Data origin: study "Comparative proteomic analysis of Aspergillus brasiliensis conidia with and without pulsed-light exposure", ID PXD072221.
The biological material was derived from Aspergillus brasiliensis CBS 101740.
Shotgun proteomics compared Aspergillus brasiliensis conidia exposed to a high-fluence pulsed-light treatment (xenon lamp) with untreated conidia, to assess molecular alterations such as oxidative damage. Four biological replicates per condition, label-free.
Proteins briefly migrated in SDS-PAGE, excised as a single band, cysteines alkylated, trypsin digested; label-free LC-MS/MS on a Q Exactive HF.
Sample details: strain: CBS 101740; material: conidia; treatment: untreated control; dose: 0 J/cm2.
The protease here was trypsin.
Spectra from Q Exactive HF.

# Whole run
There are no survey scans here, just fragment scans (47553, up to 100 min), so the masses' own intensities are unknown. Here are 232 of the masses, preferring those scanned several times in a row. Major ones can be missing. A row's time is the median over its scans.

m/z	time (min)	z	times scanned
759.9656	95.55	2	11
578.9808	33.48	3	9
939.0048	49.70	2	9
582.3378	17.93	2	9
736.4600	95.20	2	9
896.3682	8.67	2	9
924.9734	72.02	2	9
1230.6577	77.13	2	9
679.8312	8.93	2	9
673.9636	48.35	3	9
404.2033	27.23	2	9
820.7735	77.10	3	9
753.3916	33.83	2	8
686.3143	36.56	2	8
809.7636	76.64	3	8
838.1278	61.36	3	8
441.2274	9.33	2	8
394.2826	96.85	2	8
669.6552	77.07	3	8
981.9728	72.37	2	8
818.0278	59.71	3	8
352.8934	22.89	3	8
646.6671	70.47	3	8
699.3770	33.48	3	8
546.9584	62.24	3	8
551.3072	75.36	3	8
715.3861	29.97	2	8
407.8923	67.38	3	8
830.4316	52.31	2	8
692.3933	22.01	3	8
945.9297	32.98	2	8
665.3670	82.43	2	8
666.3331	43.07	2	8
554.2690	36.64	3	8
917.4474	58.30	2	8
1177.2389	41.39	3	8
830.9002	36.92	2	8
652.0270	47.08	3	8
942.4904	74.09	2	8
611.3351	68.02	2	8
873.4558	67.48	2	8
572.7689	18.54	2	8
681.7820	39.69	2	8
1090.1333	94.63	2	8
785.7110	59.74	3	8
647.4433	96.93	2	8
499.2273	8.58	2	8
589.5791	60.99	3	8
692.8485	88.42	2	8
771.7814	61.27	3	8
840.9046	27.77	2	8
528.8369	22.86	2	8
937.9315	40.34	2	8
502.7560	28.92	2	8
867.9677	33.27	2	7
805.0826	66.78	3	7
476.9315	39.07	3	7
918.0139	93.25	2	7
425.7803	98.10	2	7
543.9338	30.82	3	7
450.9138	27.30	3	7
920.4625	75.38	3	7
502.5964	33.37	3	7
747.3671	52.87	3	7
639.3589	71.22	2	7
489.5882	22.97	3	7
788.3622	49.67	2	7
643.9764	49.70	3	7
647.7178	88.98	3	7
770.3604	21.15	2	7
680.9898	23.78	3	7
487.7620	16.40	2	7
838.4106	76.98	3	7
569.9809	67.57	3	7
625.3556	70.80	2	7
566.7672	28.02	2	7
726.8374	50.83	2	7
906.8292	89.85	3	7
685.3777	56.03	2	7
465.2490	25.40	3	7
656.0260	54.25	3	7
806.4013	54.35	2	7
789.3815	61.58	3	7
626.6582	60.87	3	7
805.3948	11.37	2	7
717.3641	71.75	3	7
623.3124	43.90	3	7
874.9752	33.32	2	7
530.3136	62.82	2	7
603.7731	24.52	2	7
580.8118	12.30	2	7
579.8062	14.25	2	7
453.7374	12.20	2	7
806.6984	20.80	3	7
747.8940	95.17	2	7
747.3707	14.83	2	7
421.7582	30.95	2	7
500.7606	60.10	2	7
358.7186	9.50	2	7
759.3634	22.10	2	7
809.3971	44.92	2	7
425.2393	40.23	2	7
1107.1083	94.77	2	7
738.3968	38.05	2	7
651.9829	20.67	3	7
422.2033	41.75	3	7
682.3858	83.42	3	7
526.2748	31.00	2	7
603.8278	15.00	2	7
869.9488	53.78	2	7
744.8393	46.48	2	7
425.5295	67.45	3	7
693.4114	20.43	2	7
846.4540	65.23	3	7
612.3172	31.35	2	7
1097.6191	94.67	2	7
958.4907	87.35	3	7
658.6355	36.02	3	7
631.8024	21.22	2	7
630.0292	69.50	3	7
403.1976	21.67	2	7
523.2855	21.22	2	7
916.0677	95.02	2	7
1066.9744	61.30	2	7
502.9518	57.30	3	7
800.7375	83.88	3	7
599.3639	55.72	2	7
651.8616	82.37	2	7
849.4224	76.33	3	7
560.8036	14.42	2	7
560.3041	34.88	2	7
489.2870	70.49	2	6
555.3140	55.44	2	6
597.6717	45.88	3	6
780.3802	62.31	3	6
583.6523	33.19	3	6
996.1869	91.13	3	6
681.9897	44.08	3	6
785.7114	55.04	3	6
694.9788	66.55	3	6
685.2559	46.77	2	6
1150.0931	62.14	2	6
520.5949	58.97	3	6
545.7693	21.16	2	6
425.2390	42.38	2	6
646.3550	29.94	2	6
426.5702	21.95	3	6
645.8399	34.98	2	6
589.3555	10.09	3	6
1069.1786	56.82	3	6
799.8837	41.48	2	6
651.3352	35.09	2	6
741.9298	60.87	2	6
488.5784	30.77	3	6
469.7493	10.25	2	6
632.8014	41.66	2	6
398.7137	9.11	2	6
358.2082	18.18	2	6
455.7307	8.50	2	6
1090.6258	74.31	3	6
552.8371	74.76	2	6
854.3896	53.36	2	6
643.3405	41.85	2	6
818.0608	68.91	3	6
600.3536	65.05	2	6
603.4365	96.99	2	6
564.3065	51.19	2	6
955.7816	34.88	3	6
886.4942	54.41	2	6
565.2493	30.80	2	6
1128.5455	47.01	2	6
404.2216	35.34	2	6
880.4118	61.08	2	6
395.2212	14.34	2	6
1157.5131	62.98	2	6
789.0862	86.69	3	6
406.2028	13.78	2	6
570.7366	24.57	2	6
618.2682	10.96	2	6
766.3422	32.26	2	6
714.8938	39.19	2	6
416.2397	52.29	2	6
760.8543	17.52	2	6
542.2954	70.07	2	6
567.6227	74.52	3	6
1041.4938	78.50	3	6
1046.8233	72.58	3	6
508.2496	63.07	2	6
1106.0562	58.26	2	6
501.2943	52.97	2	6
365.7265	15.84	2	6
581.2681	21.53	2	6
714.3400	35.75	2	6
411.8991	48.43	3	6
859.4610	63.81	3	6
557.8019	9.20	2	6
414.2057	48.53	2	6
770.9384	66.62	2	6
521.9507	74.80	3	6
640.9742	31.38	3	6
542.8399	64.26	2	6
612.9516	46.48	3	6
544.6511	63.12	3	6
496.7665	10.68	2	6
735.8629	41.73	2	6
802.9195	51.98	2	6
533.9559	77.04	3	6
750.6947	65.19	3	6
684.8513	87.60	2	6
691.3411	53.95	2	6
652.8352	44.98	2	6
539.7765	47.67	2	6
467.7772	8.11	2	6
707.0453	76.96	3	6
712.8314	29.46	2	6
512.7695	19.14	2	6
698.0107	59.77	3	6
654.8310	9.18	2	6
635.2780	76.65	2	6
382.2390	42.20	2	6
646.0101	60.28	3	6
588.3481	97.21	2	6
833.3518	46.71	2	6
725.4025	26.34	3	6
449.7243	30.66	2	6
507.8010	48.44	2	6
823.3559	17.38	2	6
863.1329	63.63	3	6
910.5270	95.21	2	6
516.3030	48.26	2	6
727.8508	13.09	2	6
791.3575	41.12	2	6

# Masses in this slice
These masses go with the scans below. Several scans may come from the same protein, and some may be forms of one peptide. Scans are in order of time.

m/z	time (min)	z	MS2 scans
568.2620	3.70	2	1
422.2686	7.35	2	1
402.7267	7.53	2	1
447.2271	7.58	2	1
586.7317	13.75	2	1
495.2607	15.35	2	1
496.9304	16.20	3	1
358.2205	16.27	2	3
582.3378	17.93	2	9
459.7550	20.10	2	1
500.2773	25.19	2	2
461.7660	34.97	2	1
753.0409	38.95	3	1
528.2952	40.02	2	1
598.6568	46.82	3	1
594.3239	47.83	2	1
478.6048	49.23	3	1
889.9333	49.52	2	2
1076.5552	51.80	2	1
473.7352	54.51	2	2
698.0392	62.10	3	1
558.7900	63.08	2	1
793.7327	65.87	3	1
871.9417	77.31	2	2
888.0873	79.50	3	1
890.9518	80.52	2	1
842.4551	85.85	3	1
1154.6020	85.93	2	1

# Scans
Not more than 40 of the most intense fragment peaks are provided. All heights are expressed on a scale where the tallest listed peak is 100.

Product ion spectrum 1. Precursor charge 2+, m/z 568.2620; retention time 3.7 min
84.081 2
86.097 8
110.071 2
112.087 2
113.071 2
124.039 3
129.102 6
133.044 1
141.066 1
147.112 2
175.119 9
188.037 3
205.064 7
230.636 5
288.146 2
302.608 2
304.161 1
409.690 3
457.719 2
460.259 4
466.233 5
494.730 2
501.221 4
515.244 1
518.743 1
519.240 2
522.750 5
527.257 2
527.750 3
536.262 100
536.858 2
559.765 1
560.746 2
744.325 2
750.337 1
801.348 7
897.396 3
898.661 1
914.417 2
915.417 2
Annotated peaks:
m/z 86.097: imm L/I
m/z 112.087: imm R-NH3
m/z 141.066: b2-CH4SO+
m/z 175.119: y1+
m/z 205.064: b2+
m/z 304.161: y2+
m/z 409.690: y7++
m/z 457.719: y8-NH3++
m/z 460.259: y3+
m/z 466.233: y8++
m/z 536.262: precursor-CH4SO++
m/z 744.325: y6-NH3+
m/z 801.348: y7-NH3+
Suggested sequence: GM(+15.99)LGGEDRER, probability 99%
Source protein: Plectin/eS10 N-terminal domain-containing protein (ASPBRDRAFT_205502, A0A1L9UNZ4)

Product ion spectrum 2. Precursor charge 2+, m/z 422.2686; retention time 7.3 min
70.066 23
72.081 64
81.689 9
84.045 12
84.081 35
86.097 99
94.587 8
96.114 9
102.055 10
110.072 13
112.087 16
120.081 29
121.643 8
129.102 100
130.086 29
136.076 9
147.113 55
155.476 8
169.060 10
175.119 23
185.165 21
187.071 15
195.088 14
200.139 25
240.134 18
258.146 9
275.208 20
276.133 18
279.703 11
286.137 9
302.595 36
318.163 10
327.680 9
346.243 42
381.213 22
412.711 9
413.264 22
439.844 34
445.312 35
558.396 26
Annotated peaks:
m/z 72.081: imm V
m/z 84.045: imm E-H2O
m/z 84.081: imm K-NH3
m/z 86.097: imm L/I
m/z 102.055: a1+
m/z 129.102: y1-H2O+
m/z 130.086: y1-NH3+
m/z 147.113: y1+
m/z 169.060: b2-H2O+
m/z 187.071: b2+
m/z 200.139: AK internal
m/z 258.146: a3+
m/z 275.208: y2+
m/z 279.703: y5++
m/z 286.137: b3+
m/z 346.243: y3+
m/z 381.213: b4-H2O+
m/z 413.264: precursor-H2O++
m/z 445.312: y4+
m/z 558.396: y5+
Suggested sequence: EGVLVAKK, probability 99%
Source protein: Plectin/eS10 N-terminal domain-containing protein (ASPBRDRAFT_205502, A0A1L9UNZ4)

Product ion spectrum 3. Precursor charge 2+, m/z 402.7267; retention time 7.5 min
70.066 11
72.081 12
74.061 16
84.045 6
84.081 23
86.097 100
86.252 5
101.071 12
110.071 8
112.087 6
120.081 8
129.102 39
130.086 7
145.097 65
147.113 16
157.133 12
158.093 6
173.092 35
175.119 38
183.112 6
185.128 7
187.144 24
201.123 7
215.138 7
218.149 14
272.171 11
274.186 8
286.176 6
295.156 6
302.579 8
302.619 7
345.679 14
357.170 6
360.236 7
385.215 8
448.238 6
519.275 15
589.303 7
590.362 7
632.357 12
Annotated peaks:
m/z 74.061: a1+
m/z 84.045: imm E-H2O
m/z 84.081: imm K-NH3
m/z 86.097: imm L/I
m/z 129.102: y1-H2O+
m/z 130.086: y1-NH3+
m/z 145.097: a2+
m/z 147.113: y1+
m/z 157.133: AL-CO internal
m/z 173.092: b2+
m/z 185.128: AL internal
m/z 201.123: y2-NH3+
m/z 218.149: y2+
m/z 286.176: b3+
m/z 448.238: y4+
m/z 519.275: y5+
m/z 632.357: y6+
Suggested sequence: TALATEAK, probability 99%
Source protein: ATP synthase subunit 4 (ASPBRDRAFT_54978, A0A1L9UJ08)

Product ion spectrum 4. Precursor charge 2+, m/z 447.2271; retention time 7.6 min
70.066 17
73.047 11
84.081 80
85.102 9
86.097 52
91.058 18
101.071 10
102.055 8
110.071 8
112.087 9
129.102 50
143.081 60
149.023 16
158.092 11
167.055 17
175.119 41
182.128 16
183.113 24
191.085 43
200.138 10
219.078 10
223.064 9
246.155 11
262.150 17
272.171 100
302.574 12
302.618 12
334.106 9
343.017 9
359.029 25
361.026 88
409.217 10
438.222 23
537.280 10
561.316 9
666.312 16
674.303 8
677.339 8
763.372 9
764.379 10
Annotated peaks:
m/z 101.071: a1+
m/z 102.055: imm E
m/z 112.087: imm R-NH3
m/z 158.092: y1-NH3+
m/z 175.119: y1+
m/z 200.138: a2+
m/z 246.155: y2+
m/z 409.217: y3+
m/z 438.222: precursor-H2O++
m/z 537.280: y4+
m/z 666.312: y5+
Suggested sequence: QVEQYAR, probability 99%
Source protein: Eukaryotic translation initiation factor 3 subunit H (ASPBRDRAFT_41745, A0A1L9UQF6)

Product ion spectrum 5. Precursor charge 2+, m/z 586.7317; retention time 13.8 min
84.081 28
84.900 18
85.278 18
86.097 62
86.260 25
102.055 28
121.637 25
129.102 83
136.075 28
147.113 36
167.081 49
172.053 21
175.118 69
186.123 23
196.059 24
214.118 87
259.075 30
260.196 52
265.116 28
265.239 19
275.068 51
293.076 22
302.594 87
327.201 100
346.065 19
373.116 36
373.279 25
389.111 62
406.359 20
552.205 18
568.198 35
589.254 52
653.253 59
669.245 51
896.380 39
Annotated peaks: nothing assigned
Suggested sequence: no reliable match

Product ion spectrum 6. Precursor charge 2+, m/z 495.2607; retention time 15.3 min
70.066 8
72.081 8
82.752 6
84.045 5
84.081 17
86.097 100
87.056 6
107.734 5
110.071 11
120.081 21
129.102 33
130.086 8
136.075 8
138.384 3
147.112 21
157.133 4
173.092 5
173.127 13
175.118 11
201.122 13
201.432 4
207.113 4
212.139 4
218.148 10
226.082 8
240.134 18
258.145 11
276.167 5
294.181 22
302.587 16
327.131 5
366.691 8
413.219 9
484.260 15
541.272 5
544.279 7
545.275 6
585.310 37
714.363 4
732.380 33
Annotated peaks:
m/z 86.097: imm L/I
m/z 110.071: imm H
m/z 120.081: imm F
m/z 173.092: TA internal
m/z 173.127: SI-CO internal
m/z 175.118: y1+
m/z 201.122: SI internal
m/z 240.134: b3-H2O+
m/z 258.145: b3+
m/z 276.167: y2+
m/z 366.691: y6++
m/z 413.219: y3+
m/z 484.260: y4+
m/z 585.310: y5+
m/z 714.363: b7+
m/z 732.380: y6+
Suggested sequence: GSIFTAHTR, probability 99%
Source protein: Uncharacterized protein (ASPBRDRAFT_159519, A0A1L9UAI3)

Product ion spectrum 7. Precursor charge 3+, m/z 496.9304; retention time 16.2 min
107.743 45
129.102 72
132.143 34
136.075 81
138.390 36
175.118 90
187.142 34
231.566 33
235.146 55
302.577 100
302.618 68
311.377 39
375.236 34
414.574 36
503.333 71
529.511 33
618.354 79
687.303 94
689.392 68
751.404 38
Annotated peaks:
m/z 175.118: y1+
m/z 375.236: y3+
m/z 503.333: y4+
m/z 618.354: y5+
m/z 687.303: b6+
m/z 689.392: y6+
Suggested sequence: ARSDQELADKLSR, probability 99%
Source protein: Phosphotransferase (ASPBRDRAFT_136807, A0A1L9U595)

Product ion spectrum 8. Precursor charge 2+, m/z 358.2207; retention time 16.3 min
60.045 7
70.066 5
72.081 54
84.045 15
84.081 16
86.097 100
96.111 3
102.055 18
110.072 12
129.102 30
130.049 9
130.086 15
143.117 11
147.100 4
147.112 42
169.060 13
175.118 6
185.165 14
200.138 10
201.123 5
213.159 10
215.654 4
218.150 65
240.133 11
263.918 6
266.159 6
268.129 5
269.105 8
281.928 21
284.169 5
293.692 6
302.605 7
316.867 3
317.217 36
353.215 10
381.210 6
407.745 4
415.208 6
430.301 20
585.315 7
Against scan 2, the neutral mass is about 128.10 Da lighter. Recurring here: that scan's y1+. Moved by the same mass, divided by the ion's charge: that scan's y3+ to 218.150 (y2+ here), y4+ to 317.217 (y3+ here), y5+ to 430.301 (y4+ here), y5++ to 215.654 (y4++ here).
Annotated peaks:
m/z 72.081: imm V
m/z 84.045: imm E-H2O
m/z 84.081: imm K-NH3
m/z 86.097: imm L/I
m/z 102.055: a1+
m/z 129.102: y1-H2O+
m/z 130.086: y1-NH3+
m/z 147.112: y1+
m/z 169.060: b2-H2O+
m/z 185.165: VL-CO internal
m/z 200.138: y2-H2O+
m/z 201.123: y2-NH3+
m/z 213.159: VL internal
m/z 215.654: y4++
m/z 218.150: y2+
m/z 268.129: b3-H2O+
m/z 317.217: y3+
m/z 381.210: b4-H2O+
m/z 430.301: y4+
Suggested sequence: EGVLVAK, probability 98%
Source protein: Plectin/eS10 N-terminal domain-containing protein (ASPBRDRAFT_205502, A0A1L9UNZ4)

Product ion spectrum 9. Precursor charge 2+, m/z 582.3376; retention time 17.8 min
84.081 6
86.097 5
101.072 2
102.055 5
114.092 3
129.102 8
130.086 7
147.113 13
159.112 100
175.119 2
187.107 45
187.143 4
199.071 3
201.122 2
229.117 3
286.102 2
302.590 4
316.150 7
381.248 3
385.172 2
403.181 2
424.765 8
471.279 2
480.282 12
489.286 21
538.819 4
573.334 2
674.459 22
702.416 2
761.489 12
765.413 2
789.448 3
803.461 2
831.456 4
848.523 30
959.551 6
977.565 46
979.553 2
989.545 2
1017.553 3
Annotated peaks: nothing assigned
Suggested sequence: not identified

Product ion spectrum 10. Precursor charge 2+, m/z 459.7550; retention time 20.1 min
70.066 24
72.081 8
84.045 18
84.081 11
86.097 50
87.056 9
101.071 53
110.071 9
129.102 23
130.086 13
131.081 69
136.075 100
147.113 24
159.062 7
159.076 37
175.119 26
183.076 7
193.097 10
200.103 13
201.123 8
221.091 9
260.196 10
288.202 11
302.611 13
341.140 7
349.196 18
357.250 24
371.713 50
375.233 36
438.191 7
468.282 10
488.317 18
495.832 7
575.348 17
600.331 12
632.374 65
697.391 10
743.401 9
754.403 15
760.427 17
Annotated peaks:
m/z 84.045: imm Q-NH3
m/z 86.097: imm L/I
m/z 101.071: imm Q
m/z 131.081: a2+
m/z 159.076: b2+
m/z 175.119: y1+
m/z 200.103: AQ internal
m/z 201.123: SL internal
m/z 288.202: y2+
m/z 371.713: y7-H2O++
m/z 375.233: y3+
m/z 488.317: y4+
m/z 575.348: y5+
m/z 632.374: y6+
m/z 743.401: y7-NH3+
m/z 760.427: y7+
Suggested sequence: SAQGSLSLR, probability 99%
Source protein: Eukaryotic translation initiation factor 3 subunit H (ASPBRDRAFT_41745, A0A1L9UQF6)

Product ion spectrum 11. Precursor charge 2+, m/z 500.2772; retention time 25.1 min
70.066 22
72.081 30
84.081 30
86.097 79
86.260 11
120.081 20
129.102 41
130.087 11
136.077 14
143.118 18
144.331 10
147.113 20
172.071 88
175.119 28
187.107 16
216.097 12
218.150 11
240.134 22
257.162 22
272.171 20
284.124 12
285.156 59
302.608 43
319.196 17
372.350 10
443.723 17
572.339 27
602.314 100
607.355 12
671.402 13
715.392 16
Annotated peaks:
m/z 70.066: imm P
m/z 84.081: imm K-NH3
m/z 86.097: imm L/I
m/z 129.102: y1-H2O+
m/z 130.087: y1-NH3+
m/z 147.113: y1+
m/z 172.071: b2+
m/z 218.150: y2+
m/z 257.162: a3+
m/z 284.124: PGE internal
m/z 285.156: b3+
m/z 319.196: y3+
m/z 602.314: y6+
m/z 715.392: y7+
Suggested sequence: GNLLPGETAK, probability 99%
Source protein: Eukaryotic translation initiation factor 3 subunit H (ASPBRDRAFT_41745, A0A1L9UQF6)

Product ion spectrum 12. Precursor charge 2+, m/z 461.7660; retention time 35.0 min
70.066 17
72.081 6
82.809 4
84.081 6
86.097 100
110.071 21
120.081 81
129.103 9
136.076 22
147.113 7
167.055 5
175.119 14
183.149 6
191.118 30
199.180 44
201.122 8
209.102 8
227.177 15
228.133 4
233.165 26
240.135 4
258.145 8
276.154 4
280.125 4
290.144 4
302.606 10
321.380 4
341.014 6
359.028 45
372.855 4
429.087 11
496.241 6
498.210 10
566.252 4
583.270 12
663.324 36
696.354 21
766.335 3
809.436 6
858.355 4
Annotated peaks:
m/z 84.081: imm K-NH3
m/z 86.097: imm L/I
m/z 129.103: y1-H2O+
m/z 136.076: imm Y
m/z 147.113: y1+
m/z 199.180: a2+
m/z 227.177: b2+
m/z 258.145: y2-H2O+
m/z 276.154: y2+
m/z 496.241: y4+
m/z 583.270: y5+
m/z 696.354: y6+
m/z 809.436: y7+
Suggested sequence: ILLSGYEK, probability 99%
Source protein: Phosphotransferase (ASPBRDRAFT_136807, A0A1L9U595)

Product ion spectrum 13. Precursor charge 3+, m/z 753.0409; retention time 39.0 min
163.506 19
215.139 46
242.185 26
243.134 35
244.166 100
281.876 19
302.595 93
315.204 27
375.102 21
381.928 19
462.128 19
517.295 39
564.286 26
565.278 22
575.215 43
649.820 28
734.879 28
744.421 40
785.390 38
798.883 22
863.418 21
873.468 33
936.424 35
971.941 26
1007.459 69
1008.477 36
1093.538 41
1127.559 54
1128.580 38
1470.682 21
Annotated peaks:
m/z 215.139: a2+
m/z 243.134: b2+
m/z 244.166: y2+
m/z 315.204: y3+
m/z 517.295: y5+
m/z 744.421: y7+
m/z 873.468: y8+
m/z 971.941: b17++
m/z 1093.538: y10+
Suggested sequence: IEDNVHVTQQGYENLTTAPK, probability 90%
Source protein: Probable Xaa-Pro aminopeptidase PEPP (ASPBRDRAFT_135871, A0A1L9U7G4)

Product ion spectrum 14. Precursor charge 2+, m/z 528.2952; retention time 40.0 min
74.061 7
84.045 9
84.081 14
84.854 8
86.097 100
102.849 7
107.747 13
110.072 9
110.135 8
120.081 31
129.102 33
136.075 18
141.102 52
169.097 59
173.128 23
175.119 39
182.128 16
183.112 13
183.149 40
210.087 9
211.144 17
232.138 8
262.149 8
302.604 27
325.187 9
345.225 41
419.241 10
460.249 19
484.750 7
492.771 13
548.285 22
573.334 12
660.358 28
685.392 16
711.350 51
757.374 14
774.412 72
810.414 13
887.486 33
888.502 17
Annotated peaks:
m/z 86.097: imm L/I
m/z 141.102: a2+
m/z 169.097: b2+
m/z 175.119: y1+
m/z 183.149: PI-CO internal
m/z 211.144: PI internal
m/z 232.138: y2+
m/z 325.187: PIN internal
m/z 345.225: y3+
m/z 460.249: y4+
m/z 492.771: y9++
m/z 573.334: y5+
m/z 660.358: y6+
m/z 757.374: y7-NH3+
m/z 774.412: y7+
m/z 887.486: y8+
Suggested sequence: APINSIDLGR, probability 99%
Source protein: Phosphotransferase (ASPBRDRAFT_136807, A0A1L9U595)

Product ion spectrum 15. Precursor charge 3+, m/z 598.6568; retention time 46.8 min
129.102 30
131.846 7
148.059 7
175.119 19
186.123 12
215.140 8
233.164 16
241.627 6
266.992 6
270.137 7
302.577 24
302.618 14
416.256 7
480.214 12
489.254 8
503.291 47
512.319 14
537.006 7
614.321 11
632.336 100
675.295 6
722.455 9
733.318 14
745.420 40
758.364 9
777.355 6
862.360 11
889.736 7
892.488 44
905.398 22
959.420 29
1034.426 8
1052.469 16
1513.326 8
Annotated peaks:
m/z 175.119: y1+
m/z 480.214: y7++
m/z 489.254: y3+
m/z 512.319: b5+
m/z 722.455: b7+
m/z 733.318: y5+
m/z 862.360: y6+
m/z 959.420: y7+
Suggested sequence: AALKQPLLPEDEWQR, probability 99%
Source protein: Eukaryotic translation initiation factor 3 subunit H (ASPBRDRAFT_41745, A0A1L9UQF6)

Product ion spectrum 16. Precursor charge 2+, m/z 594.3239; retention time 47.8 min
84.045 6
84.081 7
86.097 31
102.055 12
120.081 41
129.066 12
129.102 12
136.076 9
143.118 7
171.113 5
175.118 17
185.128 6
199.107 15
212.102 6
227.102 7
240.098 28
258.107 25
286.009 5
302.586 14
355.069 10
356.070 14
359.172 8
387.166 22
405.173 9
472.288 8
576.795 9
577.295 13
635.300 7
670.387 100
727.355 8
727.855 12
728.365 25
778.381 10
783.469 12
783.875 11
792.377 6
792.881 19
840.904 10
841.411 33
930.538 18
Annotated peaks:
m/z 84.045: imm E-H2O
m/z 86.097: imm L/I
m/z 102.055: a1+
m/z 120.081: imm F
m/z 171.113: PT-CO internal
m/z 175.118: y1+
m/z 199.107: PT internal
m/z 240.098: b2-H2O+
m/z 258.107: b2+
m/z 387.166: b3-H2O+
m/z 405.173: b3+
m/z 472.288: y4+
m/z 670.387: y6+
m/z 783.469: y7+
m/z 930.538: y8+
Suggested sequence: EQFLPTPVTR, probability 99%
Source protein: Phosphotransferase (ASPBRDRAFT_136807, A0A1L9U595)

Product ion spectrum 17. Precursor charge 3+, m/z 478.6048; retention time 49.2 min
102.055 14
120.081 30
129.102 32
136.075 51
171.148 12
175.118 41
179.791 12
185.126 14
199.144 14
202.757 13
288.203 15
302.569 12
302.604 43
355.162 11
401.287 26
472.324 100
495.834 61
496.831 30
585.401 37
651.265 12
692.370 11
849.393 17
Annotated peaks:
m/z 102.055: imm E
m/z 136.075: imm Y
m/z 171.148: a2+
m/z 175.118: y1+
m/z 185.126: IA internal
m/z 199.144: b2+
m/z 288.203: y2+
m/z 401.287: y3+
m/z 472.324: y4+
m/z 849.393: b7+
Suggested sequence: VVKDDYEIALLR, probability 99%
Source protein: Probable Xaa-Pro aminopeptidase PEPP (ASPBRDRAFT_135871, A0A1L9U7G4)

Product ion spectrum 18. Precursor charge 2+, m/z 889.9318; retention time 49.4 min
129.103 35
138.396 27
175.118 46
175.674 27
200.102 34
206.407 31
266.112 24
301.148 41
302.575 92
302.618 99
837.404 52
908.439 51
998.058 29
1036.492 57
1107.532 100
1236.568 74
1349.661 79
Annotated peaks:
m/z 175.118: y1+
m/z 200.102: AQ internal
m/z 301.148: TAQ internal
m/z 837.404: y6+
m/z 908.439: y7+
m/z 1036.492: y8+
m/z 1107.532: y9+
m/z 1236.568: y10+
m/z 1349.661: y11+
Suggested sequence: ETAQLEAQAYELEQR, probability 99%
Source protein: ATP synthase subunit 4 (ASPBRDRAFT_54978, A0A1L9UJ08)

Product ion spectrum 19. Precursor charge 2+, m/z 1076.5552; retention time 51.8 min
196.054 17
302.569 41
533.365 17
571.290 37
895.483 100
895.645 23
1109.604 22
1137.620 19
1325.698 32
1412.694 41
Annotated peaks:
m/z 571.290: y7+
m/z 895.483: y11+
m/z 1109.604: y13+
m/z 1325.698: y15+
m/z 1412.694: y16+
Suggested sequence: VVAENNLSSELTPAGVGGGGAPR, probability 60%
Source protein: Protein phosphatase PP2A regulatory subunit B (ASPBRDRAFT_574647, A0A1L9UJE8), if the peptide is right

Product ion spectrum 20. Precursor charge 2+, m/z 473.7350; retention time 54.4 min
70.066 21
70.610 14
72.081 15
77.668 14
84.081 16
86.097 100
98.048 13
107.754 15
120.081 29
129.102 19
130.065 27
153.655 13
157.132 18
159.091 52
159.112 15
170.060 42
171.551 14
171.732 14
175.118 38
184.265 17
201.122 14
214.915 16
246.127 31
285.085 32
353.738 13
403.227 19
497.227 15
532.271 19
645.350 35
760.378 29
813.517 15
Annotated peaks:
m/z 86.097: imm L/I
m/z 159.091: imm W
m/z 175.118: y1+
m/z 403.227: y3+
m/z 532.271: y4+
m/z 645.350: y5+
m/z 760.378: y6+
Suggested sequence: WDIELDR, probability 99%
Source protein: Phosphotransferase (ASPBRDRAFT_136807, A0A1L9U595)

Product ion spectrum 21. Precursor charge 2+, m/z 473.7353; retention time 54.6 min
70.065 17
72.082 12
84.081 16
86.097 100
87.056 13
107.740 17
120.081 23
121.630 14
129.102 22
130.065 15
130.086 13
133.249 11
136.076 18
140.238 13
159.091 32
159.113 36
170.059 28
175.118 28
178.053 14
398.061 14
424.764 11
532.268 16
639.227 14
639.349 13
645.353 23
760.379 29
Same precursor as scan 20 and at about the same time. Recurring here: that scan's y1+, y4+, y5+ and y6+.
Annotated peaks:
m/z 86.097: imm L/I
m/z 159.091: imm W
m/z 175.118: y1+
m/z 532.268: y4+
m/z 645.353: y5+
m/z 760.379: y6+
Suggested sequence: WDIELDR, probability 95%
Source protein: Phosphotransferase (ASPBRDRAFT_136807, A0A1L9U595)

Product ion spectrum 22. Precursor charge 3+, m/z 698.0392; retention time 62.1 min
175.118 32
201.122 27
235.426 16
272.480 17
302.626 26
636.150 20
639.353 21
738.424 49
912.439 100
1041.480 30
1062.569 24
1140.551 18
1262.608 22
Annotated peaks:
m/z 175.118: y1+
m/z 201.122: TV internal
m/z 639.353: b7+
m/z 738.424: b8+
m/z 912.439: y7+
m/z 1041.480: y8+
m/z 1140.551: y9+
Suggested sequence: GRLPAGSVITVEPGIYFC(+57.02)R, probability 90%
Source protein: Probable Xaa-Pro aminopeptidase PEPP (ASPBRDRAFT_135871, A0A1L9U7G4)

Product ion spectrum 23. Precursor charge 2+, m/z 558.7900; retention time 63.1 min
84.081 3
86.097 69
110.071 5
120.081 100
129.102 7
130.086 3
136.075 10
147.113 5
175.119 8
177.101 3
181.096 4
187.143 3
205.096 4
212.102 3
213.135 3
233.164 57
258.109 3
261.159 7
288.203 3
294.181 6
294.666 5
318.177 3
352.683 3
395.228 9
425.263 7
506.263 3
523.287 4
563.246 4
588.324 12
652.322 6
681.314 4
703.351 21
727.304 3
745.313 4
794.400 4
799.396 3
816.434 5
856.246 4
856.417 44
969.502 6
Annotated peaks:
m/z 84.081: imm K-NH3
m/z 86.097: imm L/I
m/z 120.081: imm F
m/z 129.102: y1-H2O+
m/z 130.086: y1-NH3+
m/z 147.113: y1+
m/z 233.164: a2+
m/z 261.159: b2+
m/z 294.181: y2+
m/z 395.228: y3+
m/z 506.263: y4-NH3+
m/z 523.287: y4+
m/z 856.417: y7+
Suggested sequence: IFFEGQTFK, probability 75%
Source protein: Gfo/Idh/MocA-like oxidoreductase N-terminal domain-containing protein (ASPBRDRAFT_187145, A0A1L9U632), if the peptide is right
Another precursor seems to contribute: M(+15.99)PNTLGDLIDYHLR, 3+, precursor 558.61. Ions: y1+ 175.119, y2+ 288.203, y3+ 425.263, y4+ 588.324, y5+ 703.351, b7+ 745.313, y6+ 816.434

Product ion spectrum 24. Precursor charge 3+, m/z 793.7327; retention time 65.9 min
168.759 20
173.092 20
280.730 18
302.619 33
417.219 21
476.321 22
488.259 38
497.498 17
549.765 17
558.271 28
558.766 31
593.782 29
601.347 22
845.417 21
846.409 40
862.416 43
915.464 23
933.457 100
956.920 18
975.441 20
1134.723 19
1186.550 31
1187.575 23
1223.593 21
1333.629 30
Annotated peaks:
m/z 173.092: b2+
m/z 417.219: y4+
m/z 488.259: y5+
m/z 549.765: b10-NH3++
m/z 558.271: b10++
m/z 593.782: b11++
m/z 601.347: y6+
m/z 845.417: y16-NH3++
m/z 862.416: y8+
m/z 915.464: b8+
m/z 933.457: y9+
m/z 1186.550: b11+
m/z 1333.629: b12+
Suggested sequence: TATNEREIEAAFIATC(+57.02)IANGAR, probability 90%
Source protein: Probable Xaa-Pro aminopeptidase PEPP (ASPBRDRAFT_135871, A0A1L9U7G4)

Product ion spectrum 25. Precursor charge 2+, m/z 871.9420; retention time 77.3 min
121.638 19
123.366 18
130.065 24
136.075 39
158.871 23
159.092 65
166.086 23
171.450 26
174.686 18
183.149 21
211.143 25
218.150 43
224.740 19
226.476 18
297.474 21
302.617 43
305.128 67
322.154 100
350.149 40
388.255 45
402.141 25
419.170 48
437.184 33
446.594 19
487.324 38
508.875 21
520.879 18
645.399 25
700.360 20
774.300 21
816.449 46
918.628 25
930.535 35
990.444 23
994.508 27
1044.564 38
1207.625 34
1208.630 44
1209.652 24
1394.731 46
Annotated peaks:
m/z 136.075: imm Y
m/z 159.092: imm W
m/z 218.150: y2+
m/z 322.154: a2+
m/z 350.149: b2+
m/z 388.255: y4+
m/z 419.170: b3-H2O+
m/z 437.184: b3+
m/z 487.324: y5+
m/z 645.399: y7+
m/z 816.449: y9+
m/z 1044.564: y11+
m/z 1207.625: y12+
m/z 1208.630: y12+ isotope
Suggested sequence: WYSVYDLGNSAVGLAK, probability 99%
Source protein: saccharopepsin (ASPBRDRAFT_203769, A0A1L9UWL2)

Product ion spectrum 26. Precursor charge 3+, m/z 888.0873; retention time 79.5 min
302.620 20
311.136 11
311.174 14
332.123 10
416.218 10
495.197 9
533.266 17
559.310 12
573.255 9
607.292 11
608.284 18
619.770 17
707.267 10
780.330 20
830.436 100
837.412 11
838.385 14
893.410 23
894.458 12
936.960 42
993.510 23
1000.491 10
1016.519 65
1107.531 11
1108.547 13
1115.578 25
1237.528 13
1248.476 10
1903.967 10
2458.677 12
Annotated peaks:
m/z 495.197: b4+
m/z 533.266: y5+
m/z 608.284: b5+
m/z 780.330: b7+
m/z 830.436: y8+
m/z 893.410: b8+
m/z 1016.519: y9+
m/z 1115.578: y10+
m/z 1237.528: b11+
Suggested sequence: NHNELGDISQEFYVWPTVAESAR, probability 90%
Source protein: Alpha/beta-glucosidase agdC (ASPBRDRAFT_120339, A0A1L9US69)

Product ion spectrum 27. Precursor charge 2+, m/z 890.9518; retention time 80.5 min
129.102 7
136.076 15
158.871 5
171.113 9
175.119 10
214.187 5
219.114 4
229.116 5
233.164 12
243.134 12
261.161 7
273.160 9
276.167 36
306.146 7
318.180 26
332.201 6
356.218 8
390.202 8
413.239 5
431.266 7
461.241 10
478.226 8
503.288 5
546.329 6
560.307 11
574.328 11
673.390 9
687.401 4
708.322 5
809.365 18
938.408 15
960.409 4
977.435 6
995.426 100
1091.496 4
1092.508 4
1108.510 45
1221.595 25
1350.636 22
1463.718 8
Annotated peaks:
m/z 171.113: b2+
m/z 175.119: y1+
m/z 219.114: AF internal
m/z 233.164: FI-CO internal
m/z 243.134: IE internal
m/z 261.161: FI internal
m/z 276.167: y2+
m/z 318.180: b3+
m/z 356.218: IEL internal
m/z 390.202: FIE internal
m/z 413.239: ELLG internal
m/z 431.266: b4+
m/z 461.241: AFIE internal
m/z 478.226: y4+
m/z 503.288: FIEL internal
m/z 560.307: b5+
m/z 673.390: b6+
m/z 708.322: y6+
m/z 809.365: y7+
m/z 938.408: y8+
m/z 995.426: y9+
m/z 1108.510: y10+
m/z 1221.595: y11+
m/z 1350.636: y12+
m/z 1463.718: y13+
Suggested sequence: VAFIELLGETTESDTR, probability 99%
Source protein: Phosphotransferase (ASPBRDRAFT_136807, A0A1L9U595)

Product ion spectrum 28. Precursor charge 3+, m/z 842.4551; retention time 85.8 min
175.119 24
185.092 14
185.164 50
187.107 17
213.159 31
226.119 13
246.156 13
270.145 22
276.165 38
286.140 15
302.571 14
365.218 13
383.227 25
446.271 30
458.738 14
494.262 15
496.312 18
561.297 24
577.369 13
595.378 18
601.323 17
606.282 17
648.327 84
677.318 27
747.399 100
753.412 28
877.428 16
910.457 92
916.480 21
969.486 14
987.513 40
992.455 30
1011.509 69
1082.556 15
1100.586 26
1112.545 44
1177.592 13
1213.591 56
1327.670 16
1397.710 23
Annotated peaks:
m/z 175.119: y1+
m/z 185.164: a2+
m/z 187.107: VS internal
m/z 213.159: b2+
m/z 246.156: y2+
m/z 270.145: PAT internal
m/z 383.227: LPAT internal
m/z 446.271: y4+
m/z 496.312: PATLI internal
m/z 561.297: y5+
m/z 577.369: b6-H2O+
m/z 595.378: b6+
m/z 648.327: y6+
m/z 747.399: y7+
m/z 910.457: y8+
m/z 1011.509: y9+
m/z 1112.545: y10+
m/z 1213.591: y11+
m/z 1397.710: y13+
Suggested sequence: VLPATLIQEYALTTTYVSDTVAR, probability 99%
Source protein: Phosphotransferase (ASPBRDRAFT_136807, A0A1L9U595)

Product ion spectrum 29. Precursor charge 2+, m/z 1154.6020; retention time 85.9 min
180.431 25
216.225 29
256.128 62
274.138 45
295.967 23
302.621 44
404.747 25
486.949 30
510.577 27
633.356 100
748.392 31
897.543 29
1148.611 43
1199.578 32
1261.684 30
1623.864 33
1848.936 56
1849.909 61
Annotated peaks:
m/z 256.128: b3-H2O+
m/z 274.138: b3+
m/z 633.356: y5+
m/z 748.392: y6+
m/z 1148.611: y10+
m/z 1261.684: y11+
m/z 1848.936: y16+
Suggested sequence: SSVLAPNFDNLSLSIDPFLEK at M+2, probability 85%
Source protein: Eukaryotic translation initiation factor 3 subunit H (ASPBRDRAFT_41745, A0A1L9UQF6)

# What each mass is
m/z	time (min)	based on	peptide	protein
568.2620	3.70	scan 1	GM(+15.99)LGGEDRER	Plectin/eS10 N-terminal domain-containing protein (A0A1L9UNZ4)
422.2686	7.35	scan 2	EGVLVAKK	Plectin/eS10 N-terminal domain-containing protein (A0A1L9UNZ4)
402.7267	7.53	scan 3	TALATEAK	ATP synthase subunit 4 (A0A1L9UJ08)
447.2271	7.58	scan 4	QVEQYAR	Eukaryotic translation initiation factor 3 subunit H (A0A1L9UQF6)
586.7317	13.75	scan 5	no label	-
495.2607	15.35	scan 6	GSIFTAHTR	Uncharacterized protein (A0A1L9UAI3)
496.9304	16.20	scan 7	ARSDQELADKLSR	Phosphotransferase (A0A1L9U595)
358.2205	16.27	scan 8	EGVLVAK	Plectin/eS10 N-terminal domain-containing protein (A0A1L9UNZ4)
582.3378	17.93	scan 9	no label	-
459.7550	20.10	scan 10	SAQGSLSLR	Eukaryotic translation initiation factor 3 subunit H (A0A1L9UQF6)
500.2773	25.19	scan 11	GNLLPGETAK	Eukaryotic translation initiation factor 3 subunit H (A0A1L9UQF6)
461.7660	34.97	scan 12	ILLSGYEK	Phosphotransferase (A0A1L9U595)
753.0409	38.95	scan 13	IEDNVHVTQQGYENLTTAPK	Probable Xaa-Pro aminopeptidase PEPP (A0A1L9U7G4)
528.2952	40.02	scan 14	APINSIDLGR	Phosphotransferase (A0A1L9U595)
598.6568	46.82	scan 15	AALKQPLLPEDEWQR	Eukaryotic translation initiation factor 3 subunit H (A0A1L9UQF6)
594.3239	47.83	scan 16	EQFLPTPVTR	Phosphotransferase (A0A1L9U595)
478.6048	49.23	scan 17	VVKDDYEIALLR	Probable Xaa-Pro aminopeptidase PEPP (A0A1L9U7G4)
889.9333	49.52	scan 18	ETAQLEAQAYELEQR	ATP synthase subunit 4 (A0A1L9UJ08)
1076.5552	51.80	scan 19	VVAENNLSSELTPAGVGGGGAPR (uncertain)	Protein phosphatase PP2A regulatory subunit B (A0A1L9UJE8), if the peptide is right
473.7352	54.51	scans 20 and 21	WDIELDR	Phosphotransferase (A0A1L9U595)
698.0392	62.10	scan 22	GRLPAGSVITVEPGIYFC(+57.02)R	Probable Xaa-Pro aminopeptidase PEPP (A0A1L9U7G4)
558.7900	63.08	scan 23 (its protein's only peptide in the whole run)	IFFEGQTFK (uncertain)	Gfo/Idh/MocA-like oxidoreductase N-terminal domain-containing protein (A0A1L9U632), if the peptide is right (rests on one peptide)
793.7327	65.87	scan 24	TATNEREIEAAFIATC(+57.02)IANGAR	Probable Xaa-Pro aminopeptidase PEPP (A0A1L9U7G4)
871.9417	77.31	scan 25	WYSVYDLGNSAVGLAK	saccharopepsin (A0A1L9UWL2)
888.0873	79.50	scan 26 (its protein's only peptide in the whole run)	NHNELGDISQEFYVWPTVAESAR	Alpha/beta-glucosidase agdC (A0A1L9US69) (rests on one peptide)
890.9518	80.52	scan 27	VAFIELLGETTESDTR	Phosphotransferase (A0A1L9U595)
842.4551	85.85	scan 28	VLPATLIQEYALTTTYVSDTVAR	Phosphotransferase (A0A1L9U595)
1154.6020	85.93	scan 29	SSVLAPNFDNLSLSIDPFLEK at M+2	Eukaryotic translation initiation factor 3 subunit H (A0A1L9UQF6)

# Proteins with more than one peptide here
- Scans 1, 2 and 8: 3 peptides of Plectin/eS10 N-terminal domain-containing protein (ASPBRDRAFT_205502, A0A1L9UNZ4). These scans cover residues 37-44 and 122-131 of its 173 residues.
- Scans 3 and 18: 2 peptides of ATP synthase subunit 4 (ASPBRDRAFT_54978, A0A1L9UJ08). These scans cover residues 163-185 of its 244 residues.
- Scans 4, 10, 11, 15 and 29: 5 peptides of Eukaryotic translation initiation factor 3 subunit H (ASPBRDRAFT_41745, A0A1L9UQF6). These scans cover residues 144-152, 231-251, 299-313, 332-338 and 356-365 of its 365 residues.
- Scans 7, 12, 14, 16, 20, 21, 27 and 28: 7 peptides of Phosphotransferase (ASPBRDRAFT_136807, A0A1L9U595). These scans cover residues 2-11, 83-92, 114-129, 238-245, 360-366 and 407-442 of its 624 residues.
- Scans 13, 17, 22 and 24: 4 peptides of Probable Xaa-Pro aminopeptidase PEPP (ASPBRDRAFT_135871, A0A1L9U7G4). These scans cover residues 172-183, 202-223, 387-405 and 437-456 of its 466 residues.